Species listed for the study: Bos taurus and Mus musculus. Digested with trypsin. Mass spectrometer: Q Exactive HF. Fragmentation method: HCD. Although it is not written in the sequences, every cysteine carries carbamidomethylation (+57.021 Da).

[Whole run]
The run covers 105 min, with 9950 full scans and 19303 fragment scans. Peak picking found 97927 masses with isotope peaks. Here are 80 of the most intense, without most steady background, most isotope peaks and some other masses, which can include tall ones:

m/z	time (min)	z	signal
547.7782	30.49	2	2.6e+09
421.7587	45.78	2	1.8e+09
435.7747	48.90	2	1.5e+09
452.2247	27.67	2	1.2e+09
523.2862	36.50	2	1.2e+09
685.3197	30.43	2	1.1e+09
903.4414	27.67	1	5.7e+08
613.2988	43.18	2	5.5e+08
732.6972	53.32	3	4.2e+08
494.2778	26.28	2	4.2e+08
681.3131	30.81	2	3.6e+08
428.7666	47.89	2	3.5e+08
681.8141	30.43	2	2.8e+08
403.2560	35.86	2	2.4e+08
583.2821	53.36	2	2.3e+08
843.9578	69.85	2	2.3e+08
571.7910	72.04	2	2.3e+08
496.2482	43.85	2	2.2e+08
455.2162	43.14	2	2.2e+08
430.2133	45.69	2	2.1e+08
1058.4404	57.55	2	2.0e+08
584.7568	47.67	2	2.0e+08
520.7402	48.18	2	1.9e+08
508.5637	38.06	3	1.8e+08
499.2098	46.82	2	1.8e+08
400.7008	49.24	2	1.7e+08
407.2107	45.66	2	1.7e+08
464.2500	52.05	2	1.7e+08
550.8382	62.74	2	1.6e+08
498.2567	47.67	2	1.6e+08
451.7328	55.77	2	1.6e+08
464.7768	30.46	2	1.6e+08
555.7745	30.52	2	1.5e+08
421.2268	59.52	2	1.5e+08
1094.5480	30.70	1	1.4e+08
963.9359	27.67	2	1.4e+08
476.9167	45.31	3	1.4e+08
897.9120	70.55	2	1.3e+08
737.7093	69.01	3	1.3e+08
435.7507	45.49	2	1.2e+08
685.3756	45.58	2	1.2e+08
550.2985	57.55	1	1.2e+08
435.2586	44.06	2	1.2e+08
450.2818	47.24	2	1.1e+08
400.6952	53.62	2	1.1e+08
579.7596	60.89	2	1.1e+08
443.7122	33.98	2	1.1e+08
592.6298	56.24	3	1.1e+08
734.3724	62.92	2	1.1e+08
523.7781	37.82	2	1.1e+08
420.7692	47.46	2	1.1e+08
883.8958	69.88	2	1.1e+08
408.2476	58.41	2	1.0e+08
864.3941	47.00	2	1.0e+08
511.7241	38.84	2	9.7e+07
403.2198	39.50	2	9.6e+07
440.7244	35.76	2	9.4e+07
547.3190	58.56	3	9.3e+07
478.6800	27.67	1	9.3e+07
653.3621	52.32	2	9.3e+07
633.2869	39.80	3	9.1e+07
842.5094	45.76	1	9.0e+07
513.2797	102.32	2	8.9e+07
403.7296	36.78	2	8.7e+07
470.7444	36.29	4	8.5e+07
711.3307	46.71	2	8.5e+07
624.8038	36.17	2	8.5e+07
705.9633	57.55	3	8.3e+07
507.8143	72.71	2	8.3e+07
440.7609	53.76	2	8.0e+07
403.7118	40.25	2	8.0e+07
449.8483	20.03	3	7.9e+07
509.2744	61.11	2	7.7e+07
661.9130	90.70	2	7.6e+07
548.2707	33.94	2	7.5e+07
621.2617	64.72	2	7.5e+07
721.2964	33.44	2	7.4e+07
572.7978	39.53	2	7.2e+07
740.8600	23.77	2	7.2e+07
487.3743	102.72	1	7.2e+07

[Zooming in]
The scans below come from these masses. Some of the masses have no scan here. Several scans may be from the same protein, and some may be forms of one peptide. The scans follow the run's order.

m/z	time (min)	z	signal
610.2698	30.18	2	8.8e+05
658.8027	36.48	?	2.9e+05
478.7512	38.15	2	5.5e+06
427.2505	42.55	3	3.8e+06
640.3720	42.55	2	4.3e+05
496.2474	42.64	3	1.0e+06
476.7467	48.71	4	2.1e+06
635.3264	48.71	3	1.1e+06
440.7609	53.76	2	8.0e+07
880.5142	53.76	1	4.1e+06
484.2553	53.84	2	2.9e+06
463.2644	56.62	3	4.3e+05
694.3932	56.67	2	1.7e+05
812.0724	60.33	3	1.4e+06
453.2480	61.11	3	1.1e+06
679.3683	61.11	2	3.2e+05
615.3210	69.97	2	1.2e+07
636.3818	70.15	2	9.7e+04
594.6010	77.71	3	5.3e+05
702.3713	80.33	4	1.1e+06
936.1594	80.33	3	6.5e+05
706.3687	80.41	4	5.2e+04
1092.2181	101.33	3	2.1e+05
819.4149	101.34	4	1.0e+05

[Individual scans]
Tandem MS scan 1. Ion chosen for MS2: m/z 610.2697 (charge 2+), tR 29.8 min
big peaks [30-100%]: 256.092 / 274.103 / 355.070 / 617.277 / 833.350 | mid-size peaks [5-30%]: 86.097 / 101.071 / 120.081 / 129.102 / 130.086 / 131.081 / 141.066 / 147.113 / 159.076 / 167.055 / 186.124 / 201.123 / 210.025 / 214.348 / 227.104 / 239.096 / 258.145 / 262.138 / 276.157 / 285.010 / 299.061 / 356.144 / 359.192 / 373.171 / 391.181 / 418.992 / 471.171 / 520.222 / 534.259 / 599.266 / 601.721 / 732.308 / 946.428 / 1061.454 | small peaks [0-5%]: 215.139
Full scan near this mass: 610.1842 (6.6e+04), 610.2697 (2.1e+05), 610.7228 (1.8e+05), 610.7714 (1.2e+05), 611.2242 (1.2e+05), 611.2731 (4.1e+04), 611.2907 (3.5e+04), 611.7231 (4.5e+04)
Peaks accounted for:
y5	617.277
b3-18	256.092
y7	833.350
b3	274.103
immonium L/I	86.097
int. DPEE	471.171
a2	131.081
y1	147.113
y6	732.308
b2	159.076
y3	391.181
y1-18	129.102
y2	262.138
int. PEE	356.144
y3-18	373.171
b2-18	141.066
y8	946.428
int. PE	227.104
y1-17	130.086
y5-18	599.266
y9	1061.454
y4	520.222
int. IT	215.139
Interpretation: ASDITDPEEDK
Conf.: 99%
From: S-arrestin (Sag, P20443)

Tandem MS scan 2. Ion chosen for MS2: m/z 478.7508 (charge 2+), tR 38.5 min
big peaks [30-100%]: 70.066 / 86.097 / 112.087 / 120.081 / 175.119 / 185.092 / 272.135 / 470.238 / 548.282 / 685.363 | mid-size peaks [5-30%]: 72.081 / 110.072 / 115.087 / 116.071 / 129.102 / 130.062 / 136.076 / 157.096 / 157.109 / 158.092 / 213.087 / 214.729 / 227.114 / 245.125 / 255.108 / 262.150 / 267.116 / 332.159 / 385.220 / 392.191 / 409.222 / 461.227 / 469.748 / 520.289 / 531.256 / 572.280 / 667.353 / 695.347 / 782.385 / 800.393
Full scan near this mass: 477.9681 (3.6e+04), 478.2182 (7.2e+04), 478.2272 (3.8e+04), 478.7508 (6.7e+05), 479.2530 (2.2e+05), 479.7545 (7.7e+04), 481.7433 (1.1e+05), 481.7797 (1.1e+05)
Peaks accounted for:
precursor-17^2+	470.238
y1	175.119
immonium F	120.081
b4	548.282
immonium L/I	86.097
y5	685.363
immonium R-17	112.087
b2	272.135
y1-17	158.092
y2-17	245.125
immonium Y	136.076
precursor-18^2+	469.748
y6	800.393
b5	695.347
b2-17	255.108
y5-18	667.353
y4	572.280
y3	409.222
y1-18	157.109
b4-17	531.256
a4	520.289
b3	385.220
y3-17	392.191
b6	782.385
y2	262.150
Interpretation: RDLYFSR
Conf.: 99%
From: S-arrestin (Sag, P20443)

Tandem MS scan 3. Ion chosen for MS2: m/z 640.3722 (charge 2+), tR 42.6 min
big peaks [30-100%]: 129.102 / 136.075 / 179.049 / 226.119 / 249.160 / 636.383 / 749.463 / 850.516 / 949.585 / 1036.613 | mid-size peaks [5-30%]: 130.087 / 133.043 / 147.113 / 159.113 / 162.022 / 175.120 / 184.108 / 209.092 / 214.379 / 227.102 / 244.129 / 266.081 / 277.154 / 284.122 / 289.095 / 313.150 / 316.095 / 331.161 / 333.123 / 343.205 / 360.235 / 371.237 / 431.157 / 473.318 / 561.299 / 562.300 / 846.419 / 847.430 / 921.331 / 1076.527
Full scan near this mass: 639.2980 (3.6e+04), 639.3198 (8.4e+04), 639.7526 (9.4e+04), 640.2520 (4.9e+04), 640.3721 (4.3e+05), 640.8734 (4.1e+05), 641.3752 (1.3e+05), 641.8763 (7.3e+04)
Peaks accounted for:
y7	850.516
y9	1036.613
int. IY-28	249.160
b2-18	226.119
immonium Y	136.075
y8	949.585
y6	749.463
y5	636.383
y1	175.120
b2	244.129
b3	331.161
b3-18	313.150
b2-17	227.102
int. IY	277.154
y4	473.318
y3	360.235
y3-17	343.205
Interpretation: DKSVTIYLGKR
Conf.: 99%
From: S-arrestin (Sag, P20443)

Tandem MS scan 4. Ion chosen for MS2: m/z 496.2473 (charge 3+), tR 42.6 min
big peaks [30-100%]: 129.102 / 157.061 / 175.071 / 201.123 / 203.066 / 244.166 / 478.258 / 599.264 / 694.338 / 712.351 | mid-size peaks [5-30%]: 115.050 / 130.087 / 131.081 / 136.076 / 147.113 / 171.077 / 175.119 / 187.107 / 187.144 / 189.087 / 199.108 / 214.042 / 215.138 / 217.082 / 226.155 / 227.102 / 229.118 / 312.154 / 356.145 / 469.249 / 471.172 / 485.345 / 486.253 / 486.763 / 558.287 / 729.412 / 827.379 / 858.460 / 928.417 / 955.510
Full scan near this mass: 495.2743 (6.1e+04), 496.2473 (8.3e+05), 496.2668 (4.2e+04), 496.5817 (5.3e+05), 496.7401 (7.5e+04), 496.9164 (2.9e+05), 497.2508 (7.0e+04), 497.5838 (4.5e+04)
Peaks accounted for:
y2	244.166
y8^2+	478.258
int. PEEDKI	712.351
y1-18	129.102
b2	203.066
a2	175.071
int. PEEDK	599.264
y8	955.510
y2-18	226.155
y1	147.113
int. DPEE	471.172
y6	729.412
y7	858.460
y1-17	130.087
int. PEE	356.145
y4	485.345
y8-18^2+	469.249
int. EDKI	486.253
Interpretation: SDITDPEEDKIPK
Conf.: 99%
From: S-arrestin (Sag, P20443)

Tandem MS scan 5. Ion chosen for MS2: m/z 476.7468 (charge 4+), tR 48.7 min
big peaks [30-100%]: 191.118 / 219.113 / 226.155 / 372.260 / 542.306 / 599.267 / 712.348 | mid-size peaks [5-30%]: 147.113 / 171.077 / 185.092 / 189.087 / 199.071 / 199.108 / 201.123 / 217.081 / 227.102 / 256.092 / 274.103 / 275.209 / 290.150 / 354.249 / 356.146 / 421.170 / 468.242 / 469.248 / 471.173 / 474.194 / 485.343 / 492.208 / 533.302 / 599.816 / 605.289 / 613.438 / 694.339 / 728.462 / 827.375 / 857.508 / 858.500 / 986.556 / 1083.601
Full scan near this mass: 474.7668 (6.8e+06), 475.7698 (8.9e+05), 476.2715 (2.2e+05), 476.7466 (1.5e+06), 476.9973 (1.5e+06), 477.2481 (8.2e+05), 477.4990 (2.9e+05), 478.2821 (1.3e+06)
Peaks accounted for:
a2	191.118
y9^2+	542.306
y3	372.260
b2	219.113
int. PK	226.155
int. PEEDKI	712.348
int. PEEDK	599.267
b5	492.208
int. PE	227.102
b3	290.150
int. PE-28	199.108
int. DPEE	471.173
y7	857.508
y1	147.113
int. TD	217.081
int. ASD-18	256.092
int. ASD	274.103
y8	986.556
y9-18^2+	533.302
y9	1083.601
int. PEE	356.146
b5-18	474.194
y2	275.209
int. TD-28	189.087
y3-18	354.249
y6	728.462
y4	485.343
y10^2+	599.816
y5	613.438
b6	605.289
int. FASD	421.170
int. TD-18	199.071
Interpretation: AFASDITDPEEDKIPKK
Conf.: 99%
From: S-arrestin (Sag, P20443)

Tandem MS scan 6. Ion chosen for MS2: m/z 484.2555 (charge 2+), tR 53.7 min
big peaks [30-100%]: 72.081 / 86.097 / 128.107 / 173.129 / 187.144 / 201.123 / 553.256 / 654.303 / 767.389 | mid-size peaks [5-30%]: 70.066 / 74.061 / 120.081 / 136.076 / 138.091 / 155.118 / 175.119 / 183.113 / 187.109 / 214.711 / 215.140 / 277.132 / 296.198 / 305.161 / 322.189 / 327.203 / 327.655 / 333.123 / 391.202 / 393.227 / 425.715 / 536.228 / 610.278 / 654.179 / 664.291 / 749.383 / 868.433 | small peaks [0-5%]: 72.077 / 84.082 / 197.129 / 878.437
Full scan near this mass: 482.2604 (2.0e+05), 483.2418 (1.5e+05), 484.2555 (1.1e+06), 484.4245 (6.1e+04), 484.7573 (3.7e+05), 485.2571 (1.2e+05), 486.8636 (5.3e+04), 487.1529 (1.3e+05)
Peaks accounted for:
immonium V	72.081
y5	654.303
a2	173.129
y6	767.389
immonium L/I	86.097
y4	553.256
int. TL-28	187.144
b2	201.123
b2-18	183.113
y1	175.119
y7	868.433
int. TL	215.140
y3	393.227
immonium F	120.081
b3-18	296.198
y7-18^2+	425.715
y4-17	536.228
immonium T	74.061
y4^2+	277.132
y2-17	305.161
int. TCA	333.123
y6-18	749.383
y2	322.189
y5^2+	327.655
int. TL-18	197.129
Interpretation: VTLTCAFR
Conf.: 99%
From: S-arrestin (Sag, P20443) (or a close relative)

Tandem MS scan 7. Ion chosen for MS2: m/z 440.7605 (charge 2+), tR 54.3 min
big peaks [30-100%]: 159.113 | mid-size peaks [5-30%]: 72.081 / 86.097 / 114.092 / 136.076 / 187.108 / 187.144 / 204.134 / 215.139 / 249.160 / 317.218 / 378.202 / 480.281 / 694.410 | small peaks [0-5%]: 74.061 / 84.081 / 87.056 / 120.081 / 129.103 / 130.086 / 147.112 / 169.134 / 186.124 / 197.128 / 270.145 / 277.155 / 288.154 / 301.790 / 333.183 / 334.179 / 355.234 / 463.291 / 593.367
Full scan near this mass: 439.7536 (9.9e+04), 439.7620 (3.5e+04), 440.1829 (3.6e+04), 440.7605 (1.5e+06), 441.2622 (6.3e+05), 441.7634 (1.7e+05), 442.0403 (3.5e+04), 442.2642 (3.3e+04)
Peaks accounted for:
a2	159.113
y2	204.134
b2	187.108
y3	317.218
y4	480.281
int. TI	215.139
int. TI-28	187.144
int. TIY	378.202
immonium V	72.081
immonium Y	136.076
y6	694.410
int. IY-28	249.160
immonium L/I	86.097
y1-18	129.103
y1	147.112
int. IY	277.155
y2-18	186.124
y5	593.367
immonium K-17	84.081
b3-18	270.145
b3	288.154
y1-17	130.086
int. TI-18	197.128
immonium T	74.061
Interpretation: SVTIYLGK
Conf.: 99%
From: S-arrestin (Sag, P20443)

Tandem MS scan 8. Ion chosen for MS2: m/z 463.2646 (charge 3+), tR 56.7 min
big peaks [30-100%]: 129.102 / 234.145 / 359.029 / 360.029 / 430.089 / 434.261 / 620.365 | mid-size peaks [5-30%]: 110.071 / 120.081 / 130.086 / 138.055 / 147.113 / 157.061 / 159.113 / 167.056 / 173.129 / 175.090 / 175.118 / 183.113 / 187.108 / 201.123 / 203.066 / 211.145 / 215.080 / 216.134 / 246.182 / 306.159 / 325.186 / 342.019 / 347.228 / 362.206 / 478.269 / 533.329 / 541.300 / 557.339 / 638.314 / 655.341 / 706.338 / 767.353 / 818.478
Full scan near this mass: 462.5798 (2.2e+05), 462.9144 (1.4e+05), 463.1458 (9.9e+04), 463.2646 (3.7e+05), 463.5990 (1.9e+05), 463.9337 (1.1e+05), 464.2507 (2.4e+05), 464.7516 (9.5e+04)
Peaks accounted for:
y4	434.261
y2	234.145
y1-18	129.102
y6	620.365
y5	533.329
y1	147.113
b6	655.341
y1-17	130.086
b6-17	638.314
int. PLN	325.186
y2-18	216.134
b5	541.300
y3	347.228
b2	203.066
Interpretation: SDKPLNLSVSLSK
Conf.: 99%
From: S-arrestin (Sag, P20443)

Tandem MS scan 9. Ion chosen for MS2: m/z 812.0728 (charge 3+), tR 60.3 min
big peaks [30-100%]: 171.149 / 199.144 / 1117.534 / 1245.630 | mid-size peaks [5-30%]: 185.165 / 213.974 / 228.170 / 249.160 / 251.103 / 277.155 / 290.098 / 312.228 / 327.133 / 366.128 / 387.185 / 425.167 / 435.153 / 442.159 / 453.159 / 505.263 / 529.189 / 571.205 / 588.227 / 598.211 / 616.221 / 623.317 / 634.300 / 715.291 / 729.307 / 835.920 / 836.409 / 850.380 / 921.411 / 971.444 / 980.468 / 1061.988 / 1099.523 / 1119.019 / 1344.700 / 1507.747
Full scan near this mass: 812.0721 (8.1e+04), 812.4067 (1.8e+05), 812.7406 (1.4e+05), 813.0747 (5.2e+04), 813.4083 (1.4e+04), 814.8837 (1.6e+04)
Peaks accounted for:
y10	1117.534
a2	171.149
b2	199.144
y11	1245.630
int. LY-28	249.160
y8	921.411
b3	312.228
y12	1344.700
int. YSSD	453.159
y4	505.263
y17^2+	980.468
y18^2+	1061.988
y7	850.380
y13	1507.747
int. SSD	290.098
int. LY	277.155
int. YY	327.133
y10-18	1099.523
y5	634.300
y11^2+	623.317
int. DYY	442.159
int. SDY	366.128
int. VK	228.170
int. SDYY	529.189
y17-18^2+	971.444
int. YS	251.103
y14^2+	835.920
y3-17	387.185
Interpretation: VVLYSSDYYVKPVASEETQEK
Conf.: 99%
From: S-arrestin (Sag, P20443)

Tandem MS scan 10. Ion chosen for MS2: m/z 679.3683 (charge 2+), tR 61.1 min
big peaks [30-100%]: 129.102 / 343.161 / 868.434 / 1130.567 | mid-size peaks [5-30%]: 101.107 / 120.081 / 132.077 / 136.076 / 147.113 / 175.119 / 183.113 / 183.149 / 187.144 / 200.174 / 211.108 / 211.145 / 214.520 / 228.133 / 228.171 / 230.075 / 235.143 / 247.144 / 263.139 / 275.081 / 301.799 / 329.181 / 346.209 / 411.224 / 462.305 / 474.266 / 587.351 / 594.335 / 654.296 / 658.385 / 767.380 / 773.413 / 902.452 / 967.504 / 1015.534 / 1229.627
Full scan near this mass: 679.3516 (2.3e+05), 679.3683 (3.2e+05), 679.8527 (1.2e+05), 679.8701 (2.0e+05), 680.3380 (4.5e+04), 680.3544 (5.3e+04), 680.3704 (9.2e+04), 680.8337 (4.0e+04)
Compared with scan 6, the neutral mass is about 390.23 Da heavier. Shared peaks include scan 6's y1, y5, y6 and y7.
Peaks accounted for:
y9	1130.567
y7	868.434
y8	967.504
y10	1229.627
b2	228.171
y5	654.296
y6	767.380
y1	175.119
immonium Y	136.076
a1	101.107
immonium F	120.081
b2-17	211.145
a2	200.174
Interpretation: KVYVTLTCAFR
Conf.: 99%
From: S-arrestin (Sag, P20443)

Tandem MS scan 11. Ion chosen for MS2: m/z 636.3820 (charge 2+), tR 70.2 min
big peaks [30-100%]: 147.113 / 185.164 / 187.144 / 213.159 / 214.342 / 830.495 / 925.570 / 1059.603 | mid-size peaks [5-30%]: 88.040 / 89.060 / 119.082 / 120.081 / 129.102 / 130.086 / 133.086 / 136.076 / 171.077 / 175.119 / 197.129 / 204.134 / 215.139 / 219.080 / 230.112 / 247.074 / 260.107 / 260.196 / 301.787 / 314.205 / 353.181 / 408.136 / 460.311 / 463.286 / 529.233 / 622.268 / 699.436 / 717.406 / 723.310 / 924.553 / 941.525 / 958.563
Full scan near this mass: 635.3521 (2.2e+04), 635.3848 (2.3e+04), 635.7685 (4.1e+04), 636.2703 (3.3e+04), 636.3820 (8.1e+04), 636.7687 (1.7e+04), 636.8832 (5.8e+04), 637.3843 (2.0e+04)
Peaks accounted for:
a2	185.164
y7	830.495
b2	213.159
y9	1059.603
int. LT-28	187.144
y1	147.113
int. TQ	230.112
y1-18	129.102
y6	717.406
y4	460.311
y1-17	130.086
y2	260.196
int. LT	215.139
y8-17	941.525
y8	958.563
int. LT-18	197.129
b3	314.205
Interpretation: VLTQLQESLLK
Conf.: 99%
From: S-arrestin (Sag, P20443)

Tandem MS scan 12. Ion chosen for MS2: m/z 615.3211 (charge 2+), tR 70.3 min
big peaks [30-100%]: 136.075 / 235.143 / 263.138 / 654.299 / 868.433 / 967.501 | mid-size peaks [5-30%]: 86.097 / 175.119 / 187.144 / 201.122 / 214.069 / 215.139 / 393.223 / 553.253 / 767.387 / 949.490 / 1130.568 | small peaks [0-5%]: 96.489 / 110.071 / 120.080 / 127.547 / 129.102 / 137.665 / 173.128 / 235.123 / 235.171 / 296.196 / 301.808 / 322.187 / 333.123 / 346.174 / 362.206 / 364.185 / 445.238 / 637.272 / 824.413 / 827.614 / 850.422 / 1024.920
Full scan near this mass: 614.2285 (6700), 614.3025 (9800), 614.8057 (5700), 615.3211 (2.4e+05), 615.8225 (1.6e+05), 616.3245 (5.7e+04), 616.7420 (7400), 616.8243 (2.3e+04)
Relative to scan 10, the neutral mass is about 128.09 Da lighter. Recurring here: scan 10's y1, y5, y6, y7, y8 and y9.
Peaks accounted for:
a2	235.143
y7	868.433
immonium Y	136.075
b2	263.138
y8	967.501
y5	654.299
y6	767.387
immonium L/I	86.097
y1	175.119
y4	553.253
int. VT	201.122
int. TL-28	187.144
int. TL	215.139
y9	1130.568
y8-18	949.490
y3	393.223
int. YVT-18	346.174
int. VT-28	173.128
immonium F	120.080
b3	362.206
y2	322.187
y7-18	850.422
int. YVT	364.185
int. TCA	333.123
b4-18	445.238
y5-17	637.272
Interpretation: VYVTLTCAFR
Conf.: 99%
From: S-arrestin (Sag, P20443) (or a close relative)

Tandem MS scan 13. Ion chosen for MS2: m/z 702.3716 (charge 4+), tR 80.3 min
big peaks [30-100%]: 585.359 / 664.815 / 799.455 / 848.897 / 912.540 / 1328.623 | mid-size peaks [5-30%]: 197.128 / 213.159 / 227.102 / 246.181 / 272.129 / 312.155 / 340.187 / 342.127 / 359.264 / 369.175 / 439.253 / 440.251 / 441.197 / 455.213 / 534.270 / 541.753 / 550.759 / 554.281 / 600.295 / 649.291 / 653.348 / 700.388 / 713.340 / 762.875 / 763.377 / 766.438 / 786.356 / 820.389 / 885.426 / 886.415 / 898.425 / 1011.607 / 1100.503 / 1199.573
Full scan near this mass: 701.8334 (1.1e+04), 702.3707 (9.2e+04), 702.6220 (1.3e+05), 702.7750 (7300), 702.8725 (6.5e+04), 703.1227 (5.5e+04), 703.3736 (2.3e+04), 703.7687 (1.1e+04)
Peaks accounted for:
y5	585.359
b11^2+	664.815
y7	799.455
b11	1328.623
y8	912.540
b15^2+	848.897
int. PVDG	369.175
int. PEL	340.187
y6	700.388
b7	885.426
b10^2+	600.295
y9	1011.607
int. PVD	312.155
b9^2+	550.759
int. EP	227.102
b5	649.291
b14^2+	820.389
b6	786.356
b9-18^2+	541.753
int. VL	213.159
b16^2+	898.425
int. DPE	342.127
int. PELV	439.253
b10	1199.573
y3	359.264
b12^2+	713.340
int. DPEL	455.213
b9	1100.503
int. EPVD	441.197
int. PV	197.128
y2	246.181
b13^2+ M+1	763.377
b13^2+	762.875
b4	534.270
Interpretation: RDYVDHVSQVEPVDGVVLVDPELVK
Conf.: 99%
From: S-arrestin (Sag, P20443)

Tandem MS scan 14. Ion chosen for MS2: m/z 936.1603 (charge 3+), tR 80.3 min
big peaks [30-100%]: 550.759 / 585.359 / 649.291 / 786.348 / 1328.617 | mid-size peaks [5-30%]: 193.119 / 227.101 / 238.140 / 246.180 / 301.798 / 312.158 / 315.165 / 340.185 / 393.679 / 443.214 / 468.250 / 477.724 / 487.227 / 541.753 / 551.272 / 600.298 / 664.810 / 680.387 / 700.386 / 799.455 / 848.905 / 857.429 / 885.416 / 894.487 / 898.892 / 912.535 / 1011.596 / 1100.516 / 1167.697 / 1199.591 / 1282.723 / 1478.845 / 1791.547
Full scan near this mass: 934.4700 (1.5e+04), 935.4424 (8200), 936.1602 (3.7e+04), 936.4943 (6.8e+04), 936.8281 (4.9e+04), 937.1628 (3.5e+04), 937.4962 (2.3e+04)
Same neutral mass as scan 13, in a different charge state and at about the same time. Shared peaks include that scan's b11^2+, b15^2+, y2, y5, y6, y7, y8 and y9.
Peaks accounted for:
y5	585.359
b11	1328.617
b5	649.291
b9^2+	550.759
b6	786.348
b7	885.416
y9	1011.596
b6^2+	393.679
b11^2+	664.810
y6	700.386
y14	1478.845
y8	912.535
b10^2+	600.298
b9-18^2+	541.753
b15^2+	848.905
a7	857.429
y11	1167.697
y12	1282.723
y7	799.455
b10	1199.591
b9	1100.516
int. PEL	340.185
b7^2+	443.214
b8-18^2+	477.724
int. EP	227.101
y2	246.180
int. VSQ	315.165
Interpretation: RDYVDHVSQVEPVDGVVLVDPELVK
Conf.: 99%
From: S-arrestin (Sag, P20443)

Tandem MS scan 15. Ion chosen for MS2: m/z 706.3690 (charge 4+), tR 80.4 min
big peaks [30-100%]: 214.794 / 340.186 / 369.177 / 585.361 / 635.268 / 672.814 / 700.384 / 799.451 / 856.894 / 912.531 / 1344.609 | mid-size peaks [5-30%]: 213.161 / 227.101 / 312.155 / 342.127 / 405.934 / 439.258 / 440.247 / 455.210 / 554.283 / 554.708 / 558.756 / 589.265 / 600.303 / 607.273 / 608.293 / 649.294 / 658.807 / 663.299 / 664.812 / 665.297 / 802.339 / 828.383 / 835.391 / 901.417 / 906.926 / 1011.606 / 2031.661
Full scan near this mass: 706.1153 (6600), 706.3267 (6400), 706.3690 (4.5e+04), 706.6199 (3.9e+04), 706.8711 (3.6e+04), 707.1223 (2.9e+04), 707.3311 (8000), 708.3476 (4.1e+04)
Relative to scan 14, the neutral mass is about 15.99 Da heavier. Recurring here: scan 14's b5, y5, y6, y7, y8 and y9. Shifted by that mass, divided by the ion's charge: scan 14's b6 to 802.339, b7 to 901.417, b9^2+ to 558.756, b10^2+ to 608.293, b11 to 1344.609.
Peaks accounted for:
y5	585.361
b11^2+	672.814
y7	799.451
b15^2+	856.894
y8	912.531
b11	1344.609
int. PVDG	369.177
int. PEL	340.186
y6	700.384
y9	1011.606
b10^2+	608.293
int. PVD	312.155
b9^2+	558.756
int. EP	227.101
b7	901.417
b14^2+	828.383
b5	649.294
b6	802.339
int. VL	213.161
int. DPEL	455.210
int. DPE	342.127
Interpretation: RDYVDH[+15.9949]VSQVEPVDGVVLVDPELVK
Conf.: 70%
From: S-arrestin (Sag, P20443), if the peptide is right

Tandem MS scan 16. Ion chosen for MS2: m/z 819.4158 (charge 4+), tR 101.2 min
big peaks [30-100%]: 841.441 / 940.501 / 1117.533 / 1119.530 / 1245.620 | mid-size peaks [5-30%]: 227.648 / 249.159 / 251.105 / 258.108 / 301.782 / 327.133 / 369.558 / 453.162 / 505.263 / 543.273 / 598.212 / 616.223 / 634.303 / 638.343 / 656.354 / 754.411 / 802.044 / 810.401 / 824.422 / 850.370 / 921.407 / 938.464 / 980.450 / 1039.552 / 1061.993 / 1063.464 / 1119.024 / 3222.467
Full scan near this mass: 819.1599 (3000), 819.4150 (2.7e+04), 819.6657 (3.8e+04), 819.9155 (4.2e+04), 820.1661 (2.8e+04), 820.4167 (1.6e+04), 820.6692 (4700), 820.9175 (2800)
Relative to scan 9, this peptide measures about 840.44 Da heavier. Shared peaks include that scan's y4, y5, y7, y8, y10, y11, y17^2+ and y18^2+.
Peaks accounted for:
y10	1117.533
b8	841.441
b9	940.501
y11	1245.620
y17^2+	980.450
b5	543.273
y8	921.407
y5	634.303
int. YY	327.133
b8-17	824.422
b10	1039.552
y4	505.263
y18^2+	1061.993
b6-18	638.343
y7	850.370
b6	656.354
int. EQ	258.108
Interpretation: VSVEQIANVVLYSSDYYVKPVASEETQEK
Conf.: 90%
From: S-arrestin (Sag, P20443)

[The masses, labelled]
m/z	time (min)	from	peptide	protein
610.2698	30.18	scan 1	ASDITDPEEDK	Sag
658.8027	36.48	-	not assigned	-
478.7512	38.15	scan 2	RDLYFSR	Sag
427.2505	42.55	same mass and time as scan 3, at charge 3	DKSVTIYLGKR	Sag
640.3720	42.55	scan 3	DKSVTIYLGKR	Sag
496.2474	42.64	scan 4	SDITDPEEDKIPK	Sag
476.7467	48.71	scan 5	AFASDITDPEEDKIPKK	Sag
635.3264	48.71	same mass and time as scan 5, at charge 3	AFASDITDPEEDKIPKK	Sag
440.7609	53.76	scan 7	SVTIYLGK	Sag
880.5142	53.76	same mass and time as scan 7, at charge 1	SVTIYLGK	Sag
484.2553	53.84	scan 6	VTLTCAFR	Sag (or a close relative)
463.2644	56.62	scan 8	SDKPLNLSVSLSK	Sag
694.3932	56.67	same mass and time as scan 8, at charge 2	SDKPLNLSVSLSK	Sag
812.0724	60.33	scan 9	VVLYSSDYYVKPVASEETQEK	Sag
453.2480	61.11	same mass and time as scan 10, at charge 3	KVYVTLTCAFR	Sag
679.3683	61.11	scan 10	KVYVTLTCAFR	Sag
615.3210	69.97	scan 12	VYVTLTCAFR	Sag (or a close relative)
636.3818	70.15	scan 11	VLTQLQESLLK	Sag
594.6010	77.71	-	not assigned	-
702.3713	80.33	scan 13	RDYVDHVSQVEPVDGVVLVDPELVK	Sag
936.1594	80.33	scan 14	RDYVDHVSQVEPVDGVVLVDPELVK	Sag
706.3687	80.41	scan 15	RDYVDH[+15.9949]VSQVEPVDGVVLVDPELVK (uncertain)	Sag, if the peptide is right
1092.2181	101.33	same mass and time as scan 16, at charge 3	VSVEQIANVVLYSSDYYVKPVASEETQEK	Sag
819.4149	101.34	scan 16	VSVEQIANVVLYSSDYYVKPVASEETQEK	Sag

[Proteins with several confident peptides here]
- Scans 1, 2, 3, 4, 5, 6, 7, 8, 9, 10, 11, 12, 13, 14 and 16: 14 peptides of S-arrestin (Sag, P20443). These scans cover residues 20-54, 57-67, 82-88, 100-110, 152-168, 200-212 and 240-268 of its 403 residues. 2 of the peptides could also come from a close relative. Scan 15 may belong here too.